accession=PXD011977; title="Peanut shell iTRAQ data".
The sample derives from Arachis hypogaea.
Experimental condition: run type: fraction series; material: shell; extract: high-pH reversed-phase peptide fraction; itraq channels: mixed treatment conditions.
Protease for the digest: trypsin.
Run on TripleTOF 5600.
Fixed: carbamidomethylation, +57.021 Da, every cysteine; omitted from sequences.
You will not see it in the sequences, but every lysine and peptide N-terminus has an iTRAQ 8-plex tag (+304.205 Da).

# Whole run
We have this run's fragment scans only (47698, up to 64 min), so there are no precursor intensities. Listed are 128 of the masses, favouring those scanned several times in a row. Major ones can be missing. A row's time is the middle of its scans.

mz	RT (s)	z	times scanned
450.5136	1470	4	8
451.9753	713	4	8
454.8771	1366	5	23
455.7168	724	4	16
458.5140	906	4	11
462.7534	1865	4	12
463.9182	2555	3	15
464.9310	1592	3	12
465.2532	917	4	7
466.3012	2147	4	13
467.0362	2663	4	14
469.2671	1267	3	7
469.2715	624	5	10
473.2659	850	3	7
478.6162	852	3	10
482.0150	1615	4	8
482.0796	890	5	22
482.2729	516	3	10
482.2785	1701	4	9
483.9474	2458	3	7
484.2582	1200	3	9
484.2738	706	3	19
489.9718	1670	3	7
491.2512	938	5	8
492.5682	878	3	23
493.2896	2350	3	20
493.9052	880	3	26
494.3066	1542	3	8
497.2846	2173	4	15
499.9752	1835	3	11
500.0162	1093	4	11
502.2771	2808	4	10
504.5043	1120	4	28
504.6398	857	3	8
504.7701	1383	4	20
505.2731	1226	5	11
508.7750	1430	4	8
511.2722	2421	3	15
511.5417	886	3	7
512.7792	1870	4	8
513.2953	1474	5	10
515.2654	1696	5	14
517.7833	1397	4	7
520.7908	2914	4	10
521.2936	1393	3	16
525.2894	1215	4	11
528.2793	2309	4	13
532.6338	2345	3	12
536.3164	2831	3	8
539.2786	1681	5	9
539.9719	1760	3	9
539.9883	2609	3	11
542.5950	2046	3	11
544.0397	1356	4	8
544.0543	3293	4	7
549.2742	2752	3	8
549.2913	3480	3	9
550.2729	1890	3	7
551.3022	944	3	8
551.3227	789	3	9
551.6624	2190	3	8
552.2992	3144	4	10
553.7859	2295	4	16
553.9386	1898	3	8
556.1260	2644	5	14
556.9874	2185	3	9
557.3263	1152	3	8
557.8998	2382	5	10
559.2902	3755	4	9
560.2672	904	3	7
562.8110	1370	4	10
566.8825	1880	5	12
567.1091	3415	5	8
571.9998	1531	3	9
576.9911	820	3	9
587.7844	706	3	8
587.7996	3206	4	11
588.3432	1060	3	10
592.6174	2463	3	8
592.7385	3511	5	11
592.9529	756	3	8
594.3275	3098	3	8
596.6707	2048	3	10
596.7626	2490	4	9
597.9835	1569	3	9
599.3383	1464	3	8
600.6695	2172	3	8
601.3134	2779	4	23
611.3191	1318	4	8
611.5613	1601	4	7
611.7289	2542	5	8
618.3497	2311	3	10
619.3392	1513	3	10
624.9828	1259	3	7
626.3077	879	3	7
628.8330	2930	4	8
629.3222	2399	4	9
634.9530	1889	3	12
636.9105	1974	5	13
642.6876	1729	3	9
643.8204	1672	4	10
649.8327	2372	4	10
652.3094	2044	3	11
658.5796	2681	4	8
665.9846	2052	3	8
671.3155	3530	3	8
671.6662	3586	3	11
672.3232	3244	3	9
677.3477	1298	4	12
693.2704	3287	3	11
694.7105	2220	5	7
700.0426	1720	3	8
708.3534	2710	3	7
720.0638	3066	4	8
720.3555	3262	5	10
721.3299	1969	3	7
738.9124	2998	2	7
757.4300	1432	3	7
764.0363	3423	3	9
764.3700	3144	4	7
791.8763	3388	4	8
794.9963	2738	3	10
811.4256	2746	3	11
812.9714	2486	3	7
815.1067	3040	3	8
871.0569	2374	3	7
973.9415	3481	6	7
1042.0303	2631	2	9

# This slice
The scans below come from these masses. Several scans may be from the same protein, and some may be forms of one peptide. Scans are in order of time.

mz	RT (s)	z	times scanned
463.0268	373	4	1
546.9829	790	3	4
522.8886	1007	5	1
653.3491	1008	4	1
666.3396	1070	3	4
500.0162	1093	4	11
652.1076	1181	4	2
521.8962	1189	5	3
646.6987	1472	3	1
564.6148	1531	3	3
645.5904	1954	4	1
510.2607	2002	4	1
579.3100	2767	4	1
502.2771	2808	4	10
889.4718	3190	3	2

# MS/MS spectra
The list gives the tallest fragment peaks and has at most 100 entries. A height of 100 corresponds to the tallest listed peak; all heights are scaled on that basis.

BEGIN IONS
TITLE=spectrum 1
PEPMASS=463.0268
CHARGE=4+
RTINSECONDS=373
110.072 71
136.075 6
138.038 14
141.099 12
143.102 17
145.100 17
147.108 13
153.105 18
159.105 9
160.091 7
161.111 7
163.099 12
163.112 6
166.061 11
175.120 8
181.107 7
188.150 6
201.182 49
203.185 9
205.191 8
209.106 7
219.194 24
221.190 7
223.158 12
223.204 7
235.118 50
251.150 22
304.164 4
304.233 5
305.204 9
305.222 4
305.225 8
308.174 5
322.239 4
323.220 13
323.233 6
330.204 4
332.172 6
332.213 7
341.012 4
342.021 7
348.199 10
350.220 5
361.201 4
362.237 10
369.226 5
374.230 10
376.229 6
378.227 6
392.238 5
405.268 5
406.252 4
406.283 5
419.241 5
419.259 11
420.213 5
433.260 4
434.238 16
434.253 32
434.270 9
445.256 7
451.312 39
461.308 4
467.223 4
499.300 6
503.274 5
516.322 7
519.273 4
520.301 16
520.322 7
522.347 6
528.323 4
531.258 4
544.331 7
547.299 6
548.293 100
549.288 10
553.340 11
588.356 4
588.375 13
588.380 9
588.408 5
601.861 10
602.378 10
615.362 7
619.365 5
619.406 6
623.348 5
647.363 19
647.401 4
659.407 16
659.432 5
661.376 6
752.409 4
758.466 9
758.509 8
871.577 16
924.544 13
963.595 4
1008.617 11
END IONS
Matched peaks:
mz,ion
451.312,y1
588.375,y2
659.407,y3
330.204,y3++
758.466,y4
871.577,y5
1008.617,y6
553.340,y7++
369.226,y7+++
601.861,y8++
434.253,b1
548.293,b2
647.363,b3
531.258,b2-NH3
406.252,a1
520.301,a2
619.365,a3
308.174,int(VAH)
332.172,int(PPH)
348.199,int(PHL)
350.220,int(HLV)
445.256,int(PPHL)
615.362,int(PPHLVA)
110.072,imm H
549.288,b2 iso1
Candidates:
#1 ENVPPHLVAHK	0.99

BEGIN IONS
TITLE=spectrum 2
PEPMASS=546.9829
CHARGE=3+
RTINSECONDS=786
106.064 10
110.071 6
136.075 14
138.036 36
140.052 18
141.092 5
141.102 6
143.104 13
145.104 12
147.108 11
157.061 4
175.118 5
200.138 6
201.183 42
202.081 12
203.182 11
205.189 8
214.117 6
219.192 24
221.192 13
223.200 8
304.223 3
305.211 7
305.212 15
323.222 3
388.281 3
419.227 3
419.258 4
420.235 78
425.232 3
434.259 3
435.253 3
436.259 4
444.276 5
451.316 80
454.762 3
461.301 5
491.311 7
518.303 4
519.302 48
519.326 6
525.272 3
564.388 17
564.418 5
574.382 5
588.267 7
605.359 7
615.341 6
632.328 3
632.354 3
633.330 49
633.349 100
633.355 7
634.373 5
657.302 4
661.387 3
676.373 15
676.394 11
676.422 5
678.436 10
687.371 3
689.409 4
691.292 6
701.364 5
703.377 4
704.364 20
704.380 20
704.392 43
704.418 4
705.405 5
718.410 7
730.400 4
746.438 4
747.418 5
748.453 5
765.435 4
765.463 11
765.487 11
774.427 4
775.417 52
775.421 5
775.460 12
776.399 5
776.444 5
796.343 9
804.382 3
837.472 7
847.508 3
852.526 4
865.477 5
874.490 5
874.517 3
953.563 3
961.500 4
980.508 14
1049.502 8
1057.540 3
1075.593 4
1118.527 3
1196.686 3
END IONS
Matched peaks:
mz,ion
451.316,y1
564.388,y2
678.436,y3
765.487,y4
420.235,b1
519.302,b2
633.349,b3
704.392,b4
775.421,b5
874.490,b6
961.500,b7
1075.593,b8
748.453,y4-NH3
847.508,y5-NH3
615.341,b3-H2O
687.371,b4-NH3
1057.540,b8-H2O
491.311,a2
605.359,a3
676.394,a4
747.418,a5
305.211,whole tag
705.405,b4 iso1
Candidates:
#1 DVNAAVSNIK	0.99

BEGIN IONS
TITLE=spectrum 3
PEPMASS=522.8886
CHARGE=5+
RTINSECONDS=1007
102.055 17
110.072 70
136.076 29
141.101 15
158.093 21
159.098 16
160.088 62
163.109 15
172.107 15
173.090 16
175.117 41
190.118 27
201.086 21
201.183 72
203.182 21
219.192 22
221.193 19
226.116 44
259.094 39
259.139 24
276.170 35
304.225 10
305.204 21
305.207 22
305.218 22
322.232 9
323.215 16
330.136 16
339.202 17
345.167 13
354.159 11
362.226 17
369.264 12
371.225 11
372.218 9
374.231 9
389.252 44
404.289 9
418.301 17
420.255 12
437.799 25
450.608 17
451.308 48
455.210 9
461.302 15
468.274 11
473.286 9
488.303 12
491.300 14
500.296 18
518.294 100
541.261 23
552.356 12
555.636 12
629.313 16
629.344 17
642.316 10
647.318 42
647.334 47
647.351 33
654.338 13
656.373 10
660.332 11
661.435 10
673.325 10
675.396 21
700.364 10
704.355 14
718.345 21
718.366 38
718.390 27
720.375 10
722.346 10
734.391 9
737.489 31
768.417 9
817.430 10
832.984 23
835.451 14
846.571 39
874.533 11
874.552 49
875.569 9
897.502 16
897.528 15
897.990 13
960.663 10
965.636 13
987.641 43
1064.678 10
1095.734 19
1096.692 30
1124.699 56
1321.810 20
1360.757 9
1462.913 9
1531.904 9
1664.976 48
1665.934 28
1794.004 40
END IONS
Matched peaks:
mz,ion
175.117,y1
276.170,y2
389.252,y3
518.294,y4
647.334,y5
718.366,y6
817.430,y7
737.489,b1
369.264,b1++
874.552,b2
437.799,b2++
987.641,b3
1124.699,b4
675.396,b6++
450.608,b6+++
1462.913,b7
488.303,b7+++
1664.976,b9
832.984,b9++
555.636,b9+++
1794.004,b10
897.502,b10++
158.093,y1-NH3
259.139,y2-NH3
371.225,y3-H2O
372.218,y3-NH3
500.296,y4-H2O
629.313,y5-H2O
700.364,y6-H2O
1531.904,b8-H2O
846.571,a2
173.090,int(AE-CO)
201.086,int(AE)
226.116,int(PQ)
259.094,int(EE)
339.202,int(PQL)
541.261,int(PQLSD)
102.055,imm E
110.072,imm H
305.207,whole tag
875.569,b2 iso1
897.990,b10++ iso1
Candidates:
#1 KHIHPQLSDEVAEELTR	0.99

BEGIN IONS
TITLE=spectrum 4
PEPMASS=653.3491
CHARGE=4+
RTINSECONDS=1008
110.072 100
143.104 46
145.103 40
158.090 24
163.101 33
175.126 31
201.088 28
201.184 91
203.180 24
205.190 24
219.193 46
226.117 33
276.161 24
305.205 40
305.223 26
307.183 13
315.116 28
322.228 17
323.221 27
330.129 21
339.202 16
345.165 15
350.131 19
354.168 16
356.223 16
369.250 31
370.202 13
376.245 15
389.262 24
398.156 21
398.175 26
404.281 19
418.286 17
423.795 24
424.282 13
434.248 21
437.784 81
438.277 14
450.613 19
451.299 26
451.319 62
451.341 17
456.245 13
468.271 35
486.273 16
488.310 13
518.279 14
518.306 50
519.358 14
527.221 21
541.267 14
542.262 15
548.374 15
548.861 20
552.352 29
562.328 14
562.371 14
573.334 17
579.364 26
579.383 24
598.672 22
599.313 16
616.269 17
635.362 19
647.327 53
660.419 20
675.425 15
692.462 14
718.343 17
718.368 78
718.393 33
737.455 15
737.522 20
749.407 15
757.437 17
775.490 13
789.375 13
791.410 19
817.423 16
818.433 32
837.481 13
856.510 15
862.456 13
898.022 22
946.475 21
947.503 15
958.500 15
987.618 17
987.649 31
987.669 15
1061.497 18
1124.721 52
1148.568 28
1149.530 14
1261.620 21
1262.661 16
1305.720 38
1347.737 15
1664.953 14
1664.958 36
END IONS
The same neutral mass as scan 3, at another charge and at about the same time. The peaks in common include that scan's b7+++, b9, y2, y3, y4, y5, y6 and y7.
Matched peaks:
mz,ion
175.126,y1
276.161,y2
389.262,y3
518.306,y4
647.327,y5
718.368,y6
817.423,y7
946.475,y8
1061.497,y9
1148.568,y10
1261.620,y11
737.522,b1
369.250,b1++
437.784,b2++
987.649,b3
1124.721,b4
675.425,b6++
450.613,b6+++
488.310,b7+++
775.490,b8++
1664.958,b9
598.672,b10+++
158.090,y1-NH3
1305.720,precursor++
330.129,int(AEE)
339.202,int(PQL)
110.072,imm H
305.205,whole tag
Candidates:
#1 KHIHPQLSDEVAEELTR	0.99

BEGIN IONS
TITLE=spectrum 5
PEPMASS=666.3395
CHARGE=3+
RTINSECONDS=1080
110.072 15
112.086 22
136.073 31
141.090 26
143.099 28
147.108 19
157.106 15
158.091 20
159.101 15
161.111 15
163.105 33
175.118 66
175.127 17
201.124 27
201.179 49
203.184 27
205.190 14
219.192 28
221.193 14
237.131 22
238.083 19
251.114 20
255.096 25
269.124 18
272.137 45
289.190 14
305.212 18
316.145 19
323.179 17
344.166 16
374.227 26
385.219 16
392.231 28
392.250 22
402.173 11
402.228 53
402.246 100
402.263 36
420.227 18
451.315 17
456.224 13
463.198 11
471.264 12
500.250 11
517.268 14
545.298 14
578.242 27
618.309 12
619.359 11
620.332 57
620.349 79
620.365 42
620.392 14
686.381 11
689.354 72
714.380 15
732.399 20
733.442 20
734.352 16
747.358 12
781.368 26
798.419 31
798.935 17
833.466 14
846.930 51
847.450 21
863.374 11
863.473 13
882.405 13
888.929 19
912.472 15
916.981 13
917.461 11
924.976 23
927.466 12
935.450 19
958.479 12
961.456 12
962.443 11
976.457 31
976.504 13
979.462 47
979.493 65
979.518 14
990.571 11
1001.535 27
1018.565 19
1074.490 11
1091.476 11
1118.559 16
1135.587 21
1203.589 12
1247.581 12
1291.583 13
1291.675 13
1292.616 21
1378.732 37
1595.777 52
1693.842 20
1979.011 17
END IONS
Matched peaks:
mz,ion
175.118,y1
402.246,y3
517.268,y4
618.309,y5
781.368,y6
882.405,y7
979.493,y8
1135.587,y9
689.354,y11++
392.250,b1
620.349,b3
733.442,b4
1018.565,b6
1595.777,b11
798.419,b11++
157.106,y1-H2O
158.091,y1-NH3
272.137,y2-NH3
385.219,y3-NH3
500.250,y4-NH3
961.456,y8-H2O
962.443,y8-NH3
1118.559,y9-NH3
1247.581,y10-NH3
1001.535,b6-NH3
732.399,b10-NH3++
990.571,a6
578.242,int(PTYTN[Deamidated])
112.086,imm R-NH3
136.073,imm Y
305.212,whole tag
Candidates:
#1 SLDIERPTYTN[Deamidated]LNR	0.99

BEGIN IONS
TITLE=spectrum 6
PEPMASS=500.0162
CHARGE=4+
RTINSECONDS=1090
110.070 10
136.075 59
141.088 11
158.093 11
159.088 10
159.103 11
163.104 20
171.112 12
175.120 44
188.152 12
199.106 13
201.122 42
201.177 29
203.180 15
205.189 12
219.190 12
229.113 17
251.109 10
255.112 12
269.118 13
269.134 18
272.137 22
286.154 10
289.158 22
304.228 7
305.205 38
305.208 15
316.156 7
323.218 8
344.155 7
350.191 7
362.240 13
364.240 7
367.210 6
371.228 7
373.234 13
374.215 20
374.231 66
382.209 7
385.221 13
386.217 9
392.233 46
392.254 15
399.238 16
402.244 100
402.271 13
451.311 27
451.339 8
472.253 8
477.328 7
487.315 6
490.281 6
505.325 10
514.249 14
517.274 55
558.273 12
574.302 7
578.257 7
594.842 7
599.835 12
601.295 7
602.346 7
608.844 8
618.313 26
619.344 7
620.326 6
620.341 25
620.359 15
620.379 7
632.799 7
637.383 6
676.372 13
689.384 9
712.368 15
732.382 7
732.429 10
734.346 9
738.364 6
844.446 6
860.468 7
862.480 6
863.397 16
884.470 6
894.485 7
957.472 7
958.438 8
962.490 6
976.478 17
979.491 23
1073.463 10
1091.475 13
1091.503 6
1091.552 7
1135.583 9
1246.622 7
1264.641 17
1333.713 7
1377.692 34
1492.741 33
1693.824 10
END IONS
Same neutral mass as scan 5, at another charge and at about the same time. The peaks in common include that scan's b1, b3, y1, y3, y4, y5, y8 and y9.
Matched peaks:
mz,ion
175.120,y1
289.158,y2
402.244,y3
517.274,y4
618.313,y5
979.491,y8
1135.583,y9
1264.641,y10
632.799,y10++
1377.692,y11
689.384,y11++
1492.741,y12
392.254,b1
505.325,b2
620.359,b3
862.480,b5
608.844,b8++
158.093,y1-NH3
272.137,y2-NH3
385.221,y3-NH3
601.295,y5-NH3
962.490,y8-NH3
1246.622,y10-H2O
738.364,y12-NH3++
487.315,b2-H2O
602.346,b3-H2O
844.446,b5-H2O
599.835,b8-H2O++
732.382,b10-NH3++
364.240,a1
477.328,a2
171.112,int(PT-CO)
199.106,int(PT)
201.122,int(LD-CO)
229.113,int(LD)
286.154,int(ER)
399.238,int(IER)
136.075,imm Y
305.208,whole tag
Candidates:
#1 SLDIERPTYTN[Deamidated]LNR	0.99

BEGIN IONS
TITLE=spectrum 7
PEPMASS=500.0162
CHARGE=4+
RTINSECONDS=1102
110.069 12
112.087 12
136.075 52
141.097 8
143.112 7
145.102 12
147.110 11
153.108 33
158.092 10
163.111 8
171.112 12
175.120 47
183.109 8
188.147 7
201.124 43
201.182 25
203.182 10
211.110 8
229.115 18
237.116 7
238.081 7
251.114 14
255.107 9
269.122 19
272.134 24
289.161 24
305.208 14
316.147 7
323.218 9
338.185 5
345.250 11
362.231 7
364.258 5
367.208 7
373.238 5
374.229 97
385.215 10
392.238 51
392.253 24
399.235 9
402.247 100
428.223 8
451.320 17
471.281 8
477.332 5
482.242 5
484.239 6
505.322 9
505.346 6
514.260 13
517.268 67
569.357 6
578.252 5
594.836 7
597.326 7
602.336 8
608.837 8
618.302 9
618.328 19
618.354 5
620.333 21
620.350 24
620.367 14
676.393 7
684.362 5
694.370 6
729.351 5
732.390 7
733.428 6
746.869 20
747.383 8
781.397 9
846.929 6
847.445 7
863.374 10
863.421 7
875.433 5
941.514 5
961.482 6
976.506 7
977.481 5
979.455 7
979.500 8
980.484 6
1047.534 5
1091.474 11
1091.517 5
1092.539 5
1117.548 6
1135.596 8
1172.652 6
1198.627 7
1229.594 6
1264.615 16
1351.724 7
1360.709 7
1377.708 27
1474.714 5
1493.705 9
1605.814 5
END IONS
The same precursor as scan 6 and at about the same time. Recurring here: that scan's y1, y2, y3, y4, y8, y9, y10 and y11.
Matched peaks:
mz,ion
175.120,y1
289.161,y2
402.247,y3
517.268,y4
618.328,y5
781.397,y6
979.500,y8
1135.596,y9
1264.615,y10
1377.708,y11
746.869,y12++
1605.814,y13
392.238,b1
505.322,b2
620.350,b3
733.428,b4
608.837,b8++
158.092,y1-NH3
272.134,y2-NH3
385.215,y3-NH3
961.482,y8-H2O
1117.548,y9-H2O
1360.709,y11-NH3
1474.714,y12-H2O
602.336,b3-H2O
1198.627,b8-H2O
732.390,b10-NH3++
364.258,a1
477.332,a2
201.124,int(LD-CO)
229.115,int(LD)
399.235,int(IER)
514.260,int(DIER)
112.087,imm R-NH3
136.075,imm Y
305.208,whole tag
Candidates:
#1 SLDIERPTYTN[Deamidated]LNR	0.99

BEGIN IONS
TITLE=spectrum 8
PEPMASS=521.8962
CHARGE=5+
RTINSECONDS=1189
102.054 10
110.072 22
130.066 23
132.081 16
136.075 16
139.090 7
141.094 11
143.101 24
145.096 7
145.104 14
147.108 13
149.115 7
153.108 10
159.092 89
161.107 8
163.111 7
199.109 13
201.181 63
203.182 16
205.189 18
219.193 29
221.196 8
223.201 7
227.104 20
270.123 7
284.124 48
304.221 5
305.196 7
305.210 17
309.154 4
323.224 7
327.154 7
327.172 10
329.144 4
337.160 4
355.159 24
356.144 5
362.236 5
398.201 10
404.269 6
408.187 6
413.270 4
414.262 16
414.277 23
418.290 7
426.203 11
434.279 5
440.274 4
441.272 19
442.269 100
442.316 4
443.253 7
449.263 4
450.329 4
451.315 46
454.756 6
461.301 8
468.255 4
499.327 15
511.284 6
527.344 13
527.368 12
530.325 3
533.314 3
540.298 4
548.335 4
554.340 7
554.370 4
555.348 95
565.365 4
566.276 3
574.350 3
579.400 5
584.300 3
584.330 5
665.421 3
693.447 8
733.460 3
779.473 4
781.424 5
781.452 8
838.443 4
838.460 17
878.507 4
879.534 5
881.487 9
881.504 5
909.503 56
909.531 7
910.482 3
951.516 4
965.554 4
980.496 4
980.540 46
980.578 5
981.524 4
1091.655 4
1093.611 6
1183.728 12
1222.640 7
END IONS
Matched peaks:
mz,ion
451.315,y1
442.316,y2++
499.327,y3++
1183.728,y4
442.269,b1
555.348,b2
781.452,b4
838.460,b5
909.503,b6
980.540,b7
1093.611,b8
1222.640,b9
434.279,y1-NH3
414.277,a1
527.368,a2
881.504,a6
199.109,int(PE-CO)
227.104,int(PE)
284.124,int(PEG)
329.144,int(EGAA)
355.159,int(PEGA)
102.054,imm E
110.072,imm H
159.092,imm W
305.210,whole tag
Candidates:
#1 HIPEGAALEAEWNKK	0.99

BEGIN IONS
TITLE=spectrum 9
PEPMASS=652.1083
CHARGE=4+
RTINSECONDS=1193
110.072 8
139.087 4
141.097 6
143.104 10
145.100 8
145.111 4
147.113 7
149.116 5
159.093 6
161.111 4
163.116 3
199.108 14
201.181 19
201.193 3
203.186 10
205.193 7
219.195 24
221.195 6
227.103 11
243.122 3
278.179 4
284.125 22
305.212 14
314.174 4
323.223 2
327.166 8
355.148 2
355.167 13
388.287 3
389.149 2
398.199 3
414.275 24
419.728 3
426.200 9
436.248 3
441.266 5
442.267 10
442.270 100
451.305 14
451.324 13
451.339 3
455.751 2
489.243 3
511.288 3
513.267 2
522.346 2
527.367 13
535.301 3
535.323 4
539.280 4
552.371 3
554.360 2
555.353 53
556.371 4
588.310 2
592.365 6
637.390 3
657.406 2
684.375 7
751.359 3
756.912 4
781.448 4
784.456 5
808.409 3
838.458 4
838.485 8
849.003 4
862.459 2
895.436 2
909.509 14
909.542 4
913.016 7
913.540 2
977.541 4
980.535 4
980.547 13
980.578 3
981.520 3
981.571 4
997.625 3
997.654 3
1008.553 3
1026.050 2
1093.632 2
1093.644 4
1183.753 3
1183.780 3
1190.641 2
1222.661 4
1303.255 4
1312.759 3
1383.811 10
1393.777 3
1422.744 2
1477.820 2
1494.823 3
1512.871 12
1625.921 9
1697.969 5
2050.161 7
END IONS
The same neutral mass as scan 8, in a different charge state and at about the same time. The peaks in common include that scan's b2, b4, b6, b7, b8, b9, y1 and y4.
Matched peaks:
mz,ion
451.324,y1
997.654,y3
1183.753,y4
592.365,y4++
1312.759,y5
1383.811,y6
1512.871,y7
756.912,y7++
1625.921,y8
849.003,y9++
913.016,y11++
977.541,y12++
1026.050,y13++
684.375,y13+++
442.270,b1
555.353,b2
278.179,b2++
781.448,b4
838.485,b5
419.728,b5++
909.509,b6
980.547,b7
1093.632,b8
1222.661,b9
1422.744,b11
1494.823,y7-H2O
414.275,a1
527.367,a2
1303.255,precursor++
199.108,int(PE-CO)
227.103,int(PE)
284.125,int(PEG)
314.174,int(ALE)
426.200,int(PEGAA)
539.280,int(PEGAAL)
862.459,int(EWNK)
110.072,imm H
159.093,imm W
305.212,whole tag
Candidates:
#1 HIPEGAALEAEWNKK	0.99

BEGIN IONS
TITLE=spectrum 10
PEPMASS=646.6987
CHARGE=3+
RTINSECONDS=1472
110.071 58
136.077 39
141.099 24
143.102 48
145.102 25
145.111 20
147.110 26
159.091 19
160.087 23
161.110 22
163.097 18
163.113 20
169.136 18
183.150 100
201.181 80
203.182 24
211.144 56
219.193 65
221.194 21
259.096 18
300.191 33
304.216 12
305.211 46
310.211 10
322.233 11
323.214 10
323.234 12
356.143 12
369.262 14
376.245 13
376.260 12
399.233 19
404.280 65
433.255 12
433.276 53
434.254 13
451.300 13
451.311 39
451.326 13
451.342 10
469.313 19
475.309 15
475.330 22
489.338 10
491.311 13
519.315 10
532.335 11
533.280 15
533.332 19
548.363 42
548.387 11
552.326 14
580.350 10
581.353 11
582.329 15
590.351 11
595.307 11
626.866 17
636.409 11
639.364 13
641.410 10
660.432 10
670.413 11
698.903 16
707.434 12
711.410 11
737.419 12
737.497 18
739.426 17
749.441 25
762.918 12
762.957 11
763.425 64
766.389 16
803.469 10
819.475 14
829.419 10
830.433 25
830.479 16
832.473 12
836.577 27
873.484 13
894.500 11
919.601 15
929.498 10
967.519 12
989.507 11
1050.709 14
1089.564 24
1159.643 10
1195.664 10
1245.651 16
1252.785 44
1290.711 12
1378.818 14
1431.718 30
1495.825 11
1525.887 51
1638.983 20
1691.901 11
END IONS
Matched peaks:
mz,ion
300.191,y3
737.497,b1
369.262,b1++
836.577,b2
469.313,b3++
1050.709,b4
1252.785,b6
626.866,b6++
670.413,b7++
698.903,b8++
1525.887,b9
763.425,b9++
1638.983,b10
919.601,b3-H2O
1378.818,b8-H2O
305.211,whole tag
Candidates:
#1 KVTISDSGELPIA	0.99
Probable second peptide in the scan: AVGHAGYEVGADVSGVVAGGAK, charge 4, m/z 645.59; its peaks: y1 451.311, b3 532.335, y5 707.434, b8 1089.564, b10 1245.651, b12 1431.718

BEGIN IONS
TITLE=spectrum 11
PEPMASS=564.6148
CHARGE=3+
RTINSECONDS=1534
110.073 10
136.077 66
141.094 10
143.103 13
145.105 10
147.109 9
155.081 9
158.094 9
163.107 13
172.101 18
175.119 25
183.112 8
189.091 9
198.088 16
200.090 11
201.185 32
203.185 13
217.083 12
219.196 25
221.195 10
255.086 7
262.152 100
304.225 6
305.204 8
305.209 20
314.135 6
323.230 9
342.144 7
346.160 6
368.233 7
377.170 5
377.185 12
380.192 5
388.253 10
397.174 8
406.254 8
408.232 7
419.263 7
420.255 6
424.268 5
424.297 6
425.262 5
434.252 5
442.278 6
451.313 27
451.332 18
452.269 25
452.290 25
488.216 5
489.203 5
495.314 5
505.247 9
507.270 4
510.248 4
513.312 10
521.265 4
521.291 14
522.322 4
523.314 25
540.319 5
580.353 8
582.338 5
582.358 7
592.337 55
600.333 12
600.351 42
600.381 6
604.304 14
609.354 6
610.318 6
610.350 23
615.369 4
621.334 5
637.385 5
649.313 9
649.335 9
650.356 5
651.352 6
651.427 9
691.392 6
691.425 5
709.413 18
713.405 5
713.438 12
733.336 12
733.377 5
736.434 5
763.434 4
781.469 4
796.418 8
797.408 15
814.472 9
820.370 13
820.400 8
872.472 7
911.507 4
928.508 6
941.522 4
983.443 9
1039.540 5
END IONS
Matched peaks:
mz,ion
175.119,y1
262.152,y2
377.185,y3
189.091,y3++
505.247,y4
604.304,y5
733.336,y6
820.370,y7
983.443,y8
452.290,b1
523.314,b2
610.350,b3
709.413,b4
872.472,b5
158.094,y1-NH3
488.216,y4-NH3
592.337,b3-H2O
691.392,b4-H2O
941.522,b6-H2O
424.297,a1
495.314,a2
582.358,a3
136.077,imm Y
305.209,whole tag
Candidates:
#1 FASVYSEVQN[Deamidated]SR	0.98

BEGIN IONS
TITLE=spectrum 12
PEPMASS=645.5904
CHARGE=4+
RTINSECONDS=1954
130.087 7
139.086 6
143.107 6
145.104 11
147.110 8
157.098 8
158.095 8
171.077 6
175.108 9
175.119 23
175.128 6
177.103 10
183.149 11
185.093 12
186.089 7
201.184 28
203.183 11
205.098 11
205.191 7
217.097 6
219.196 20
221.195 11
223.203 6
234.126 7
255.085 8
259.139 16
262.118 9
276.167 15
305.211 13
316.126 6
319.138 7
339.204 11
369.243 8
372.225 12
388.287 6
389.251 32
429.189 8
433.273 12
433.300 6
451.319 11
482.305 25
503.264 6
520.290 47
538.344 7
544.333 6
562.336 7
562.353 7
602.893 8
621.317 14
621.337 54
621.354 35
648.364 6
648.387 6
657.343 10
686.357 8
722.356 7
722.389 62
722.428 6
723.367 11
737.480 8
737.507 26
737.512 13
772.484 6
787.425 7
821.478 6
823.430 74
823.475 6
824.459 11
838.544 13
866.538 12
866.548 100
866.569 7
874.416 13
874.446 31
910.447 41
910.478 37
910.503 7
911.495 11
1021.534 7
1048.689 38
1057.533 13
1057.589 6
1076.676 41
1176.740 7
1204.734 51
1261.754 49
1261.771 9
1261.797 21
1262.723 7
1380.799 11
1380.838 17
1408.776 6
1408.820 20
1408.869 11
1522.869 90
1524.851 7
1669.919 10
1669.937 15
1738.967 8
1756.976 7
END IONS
Matched peaks:
mz,ion
175.119,y1
276.167,y2
389.251,y3
520.290,y4
621.337,y5
722.389,y6
823.430,y7
910.478,y8
1057.533,y9
737.512,b1
866.548,b2
482.305,b3++
1076.676,b4
1204.734,b5
1261.771,b6
1408.820,b7
1522.869,b8
1669.937,b9
1756.976,b10
158.095,y1-NH3
259.139,y2-NH3
372.225,y3-NH3
503.264,y4-NH3
1738.967,b10-H2O
838.544,a2
1048.689,a4
1176.740,a5
1380.838,a7
177.103,int(GF-CO)
186.089,int(QG)
205.098,int(GF)
234.126,int(FN-CO)
262.118,int(FN)
319.138,int(GFN)
339.204,int(PIQ)
657.343,int(PIQGFN)
305.211,whole tag
911.495,y8 iso1
Candidates:
#1 KEPIQGFNFSTTTMLTR	0.99

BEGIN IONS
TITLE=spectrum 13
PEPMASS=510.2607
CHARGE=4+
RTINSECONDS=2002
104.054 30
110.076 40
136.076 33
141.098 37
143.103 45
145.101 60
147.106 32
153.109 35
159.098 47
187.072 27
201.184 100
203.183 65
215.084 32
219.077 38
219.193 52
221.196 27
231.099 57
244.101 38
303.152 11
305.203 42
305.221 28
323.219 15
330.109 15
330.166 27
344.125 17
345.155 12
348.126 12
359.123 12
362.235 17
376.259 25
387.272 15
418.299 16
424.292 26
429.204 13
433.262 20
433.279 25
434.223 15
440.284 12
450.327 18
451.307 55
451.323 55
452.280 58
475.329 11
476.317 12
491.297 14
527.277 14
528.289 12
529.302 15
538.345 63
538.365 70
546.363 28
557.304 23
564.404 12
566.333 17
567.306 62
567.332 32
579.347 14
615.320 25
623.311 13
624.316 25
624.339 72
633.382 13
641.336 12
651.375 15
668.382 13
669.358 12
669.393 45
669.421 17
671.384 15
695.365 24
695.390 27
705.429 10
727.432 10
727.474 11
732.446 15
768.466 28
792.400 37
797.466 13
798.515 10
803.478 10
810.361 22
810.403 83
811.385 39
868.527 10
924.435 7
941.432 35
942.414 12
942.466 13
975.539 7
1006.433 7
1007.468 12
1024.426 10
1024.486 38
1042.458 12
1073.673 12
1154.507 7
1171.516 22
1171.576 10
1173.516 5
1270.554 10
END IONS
Matched peaks:
mz,ion
451.323,y1
538.345,y2
669.393,y3
768.466,y4
452.280,b1
567.306,b2
624.339,b3
695.365,b4
810.403,b5
941.432,b6
1042.458,b7
1171.516,b8
1270.554,b9
651.375,y3-H2O
792.400,b5-H2O
1024.486,b7-H2O
424.292,a1
330.109,int(DMT-H2O)
330.166,int(TEV)
348.126,int(DMT)
359.123,int(DGAD)
104.054,imm M
Candidates:
#1 FDGADMTEVVMSK	0.99

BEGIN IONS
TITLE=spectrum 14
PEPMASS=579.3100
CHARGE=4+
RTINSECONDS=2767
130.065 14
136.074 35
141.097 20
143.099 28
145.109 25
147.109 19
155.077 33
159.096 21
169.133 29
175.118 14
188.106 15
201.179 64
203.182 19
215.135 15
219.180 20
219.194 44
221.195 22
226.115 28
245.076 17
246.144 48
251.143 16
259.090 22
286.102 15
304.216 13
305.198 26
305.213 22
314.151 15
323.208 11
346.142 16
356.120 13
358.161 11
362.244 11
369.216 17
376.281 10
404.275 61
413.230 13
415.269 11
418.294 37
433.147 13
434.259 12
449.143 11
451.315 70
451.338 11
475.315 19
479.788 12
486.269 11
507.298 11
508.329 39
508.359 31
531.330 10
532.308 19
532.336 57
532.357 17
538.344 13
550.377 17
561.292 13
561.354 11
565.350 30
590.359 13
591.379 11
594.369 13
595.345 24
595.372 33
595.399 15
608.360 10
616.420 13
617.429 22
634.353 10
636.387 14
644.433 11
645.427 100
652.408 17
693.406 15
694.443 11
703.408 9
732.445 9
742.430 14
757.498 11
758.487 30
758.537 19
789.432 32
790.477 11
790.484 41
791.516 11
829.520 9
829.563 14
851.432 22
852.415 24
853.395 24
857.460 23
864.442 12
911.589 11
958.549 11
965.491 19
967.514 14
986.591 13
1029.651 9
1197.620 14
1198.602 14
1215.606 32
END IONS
Matched peaks:
mz,ion
451.315,y1
508.329,y2
565.350,y3
636.387,y4
693.406,y5
790.477,y6
986.591,y8
789.432,y13++
404.275,b1
590.359,b2
852.415,b4
965.491,b5
1215.606,b7
376.281,a1
226.115,int(PGA)
449.143,int(WM[Oxidation]D)
136.074,imm Y
305.213,whole tag
Candidates:
#1 VWM[Oxidation]DLYSIPVPGAGGK	0.99
Probable second peptide in the scan: LGGLLAEASSEEDFSGK, charge 4, m/z 580.30; its peaks: b2 475.315, b3 532.336, y4 742.430, b5 758.487, y5 857.460

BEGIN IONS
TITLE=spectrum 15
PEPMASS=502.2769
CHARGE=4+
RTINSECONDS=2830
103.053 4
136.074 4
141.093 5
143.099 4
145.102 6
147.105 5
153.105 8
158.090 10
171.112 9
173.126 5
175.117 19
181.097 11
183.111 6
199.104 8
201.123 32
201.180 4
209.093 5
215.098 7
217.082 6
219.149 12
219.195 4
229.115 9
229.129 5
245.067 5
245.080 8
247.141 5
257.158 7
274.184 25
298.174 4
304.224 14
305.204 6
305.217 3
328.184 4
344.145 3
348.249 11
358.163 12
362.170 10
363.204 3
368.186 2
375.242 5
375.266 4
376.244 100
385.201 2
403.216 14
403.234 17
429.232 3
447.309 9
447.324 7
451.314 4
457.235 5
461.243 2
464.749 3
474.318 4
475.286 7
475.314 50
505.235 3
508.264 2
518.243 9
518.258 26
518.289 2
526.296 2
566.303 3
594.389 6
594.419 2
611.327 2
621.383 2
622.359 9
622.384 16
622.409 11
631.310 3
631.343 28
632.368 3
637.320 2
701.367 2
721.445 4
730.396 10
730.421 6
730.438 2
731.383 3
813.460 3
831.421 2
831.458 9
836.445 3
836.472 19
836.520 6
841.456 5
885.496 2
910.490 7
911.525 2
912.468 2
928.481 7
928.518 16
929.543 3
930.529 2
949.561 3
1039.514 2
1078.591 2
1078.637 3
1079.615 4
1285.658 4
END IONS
Matched peaks:
mz,ion
175.117,y1
274.184,y2
403.234,y3
518.258,y4
631.343,y5
730.421,y6
831.458,y7
928.518,y8
464.749,y8++
1285.658,y11
376.244,b1
475.314,b2
622.384,b3
721.445,b4
836.472,b5
949.561,b6
1078.591,b7
158.090,y1-NH3
257.158,y2-NH3
813.460,y7-H2O
910.490,y8-H2O
1039.514,y9-H2O
348.249,a1
447.324,a2
594.389,a3
171.112,int(PT-CO)
173.126,int(TV-CO)
181.097,int(PT-H2O)
183.111,int(TV-H2O)
199.104,int(PT)
201.123,int(TV)
215.098,int(VD)
217.082,int(DE-CO)
219.149,int(VF-CO)
229.115,int(DL)
245.080,int(DE)
247.141,int(VF)
298.174,int(PTV)
328.184,int(VDL)
344.145,int(DEV)
358.163,int(DLE)
362.170,int(FVD)
429.232,int(TVID)
461.243,int(VFVD)
305.217,whole tag
Candidates:
#1 AVFVDLEPTVIDEVR	0.99

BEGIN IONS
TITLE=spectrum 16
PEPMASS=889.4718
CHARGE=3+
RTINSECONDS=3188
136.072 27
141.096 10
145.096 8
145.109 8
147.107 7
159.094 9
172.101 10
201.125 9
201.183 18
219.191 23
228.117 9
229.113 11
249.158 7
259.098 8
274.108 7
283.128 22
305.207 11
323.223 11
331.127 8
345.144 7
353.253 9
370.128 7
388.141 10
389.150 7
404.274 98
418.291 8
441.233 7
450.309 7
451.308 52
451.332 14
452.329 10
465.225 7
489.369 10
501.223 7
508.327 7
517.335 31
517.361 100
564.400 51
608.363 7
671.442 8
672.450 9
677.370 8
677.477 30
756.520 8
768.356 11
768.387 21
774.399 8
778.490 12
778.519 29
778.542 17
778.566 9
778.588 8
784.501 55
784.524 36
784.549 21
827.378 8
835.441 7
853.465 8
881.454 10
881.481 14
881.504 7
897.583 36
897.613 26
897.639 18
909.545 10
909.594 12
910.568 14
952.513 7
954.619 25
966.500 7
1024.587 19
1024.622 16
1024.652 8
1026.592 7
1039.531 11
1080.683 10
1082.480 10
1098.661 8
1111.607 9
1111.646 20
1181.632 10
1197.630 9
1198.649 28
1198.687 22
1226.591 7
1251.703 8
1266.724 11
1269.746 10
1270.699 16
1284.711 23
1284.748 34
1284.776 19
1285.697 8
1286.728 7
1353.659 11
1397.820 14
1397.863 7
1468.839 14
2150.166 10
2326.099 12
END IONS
Matched peaks:
mz,ion
451.308,y1
1024.587,y6
1111.607,y7
1198.649,y8
2150.166,y19
404.274,b1
517.361,b2
671.442,b4
784.524,b5
897.613,b6
954.619,b7
1098.661,b9
1284.748,b11
1397.820,b12
1468.839,b13
778.490,y4-H2O
909.545,y5-H2O
1080.683,b9-H2O
1266.724,b11-H2O
489.369,a2
756.520,a5
274.108,int(SAD)
331.127,int(GSAD)
Candidates:
#1 VLPGLLGGSADLASSN[Ammonia-loss]MTLMK	0.65

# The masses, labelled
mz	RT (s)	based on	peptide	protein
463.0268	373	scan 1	ENVPPHLVAHK	Glucose-6-phosphate isomerase (A0A444X813)
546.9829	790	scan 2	DVNAAVSNIK	a variant or close relative of Tubulin alpha chain (A0A445BU13)
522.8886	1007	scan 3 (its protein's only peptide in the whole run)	KHIHPQLSDEVAEELTR	DNA replication licensing factor MCM4 (A0A445E2W4) (rests on one peptide)
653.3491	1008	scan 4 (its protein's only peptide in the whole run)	KHIHPQLSDEVAEELTR	DNA replication licensing factor MCM4 (A0A445E2W4) (rests on one peptide)
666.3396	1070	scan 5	SLDIERPTYTN[Deamidated]LNR	Tubulin alpha chain (A0A445BU13)
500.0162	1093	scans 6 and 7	SLDIERPTYTN[Deamidated]LNR	Tubulin alpha chain (A0A445BU13)
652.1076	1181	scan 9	HIPEGAALEAEWNKK	transketolase (A0A445EA33)
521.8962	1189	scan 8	HIPEGAALEAEWNKK	transketolase (A0A445EA33)
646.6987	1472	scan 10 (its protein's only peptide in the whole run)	KVTISDSGELPIA	Peptidyl-prolyl cis-trans isomerase (A0A6B9VCV4) (rests on one peptide)
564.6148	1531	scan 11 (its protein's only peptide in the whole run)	FASVYSEVQN[Deamidated]SR	Phosphofructokinase domain-containing protein (A0A445AXV1) (rests on one peptide)
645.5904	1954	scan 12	KEPIQGFNFSTTTMLTR	Glucose-6-phosphate isomerase (A0A444X813)
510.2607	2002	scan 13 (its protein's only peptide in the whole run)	FDGADMTEVVMSK	Thylakoid lumenal 17.4 kDa protein (A0A445BSA5) (rests on one peptide)
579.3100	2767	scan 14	VWM[Oxidation]DLYSIPVPGAGGK	Aconitase/3-isopropylmalate dehydratase large subunit alpha/beta/alpha domain-containing protein (A0A445C252)
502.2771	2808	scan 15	AVFVDLEPTVIDEVR	Tubulin alpha chain (A0A445BU13)
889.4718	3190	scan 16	VLPGLLGGSADLASSN[Ammonia-loss]MTLMK (uncertain)	transketolase (A0A445EA33), if the peptide is right

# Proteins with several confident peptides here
- Scans 1 and 12: 2 peptides of Glucose-6-phosphate isomerase (Ahy_B10g105390, A0A444X813). These scans cover residues 453-463 and 533-549 of its 568 residues.
- Scans 2, 5, 6, 7 and 15: 3 peptides of Tubulin alpha chain (Ahy_A07g033303, A0A445BU13) or of its close relatives.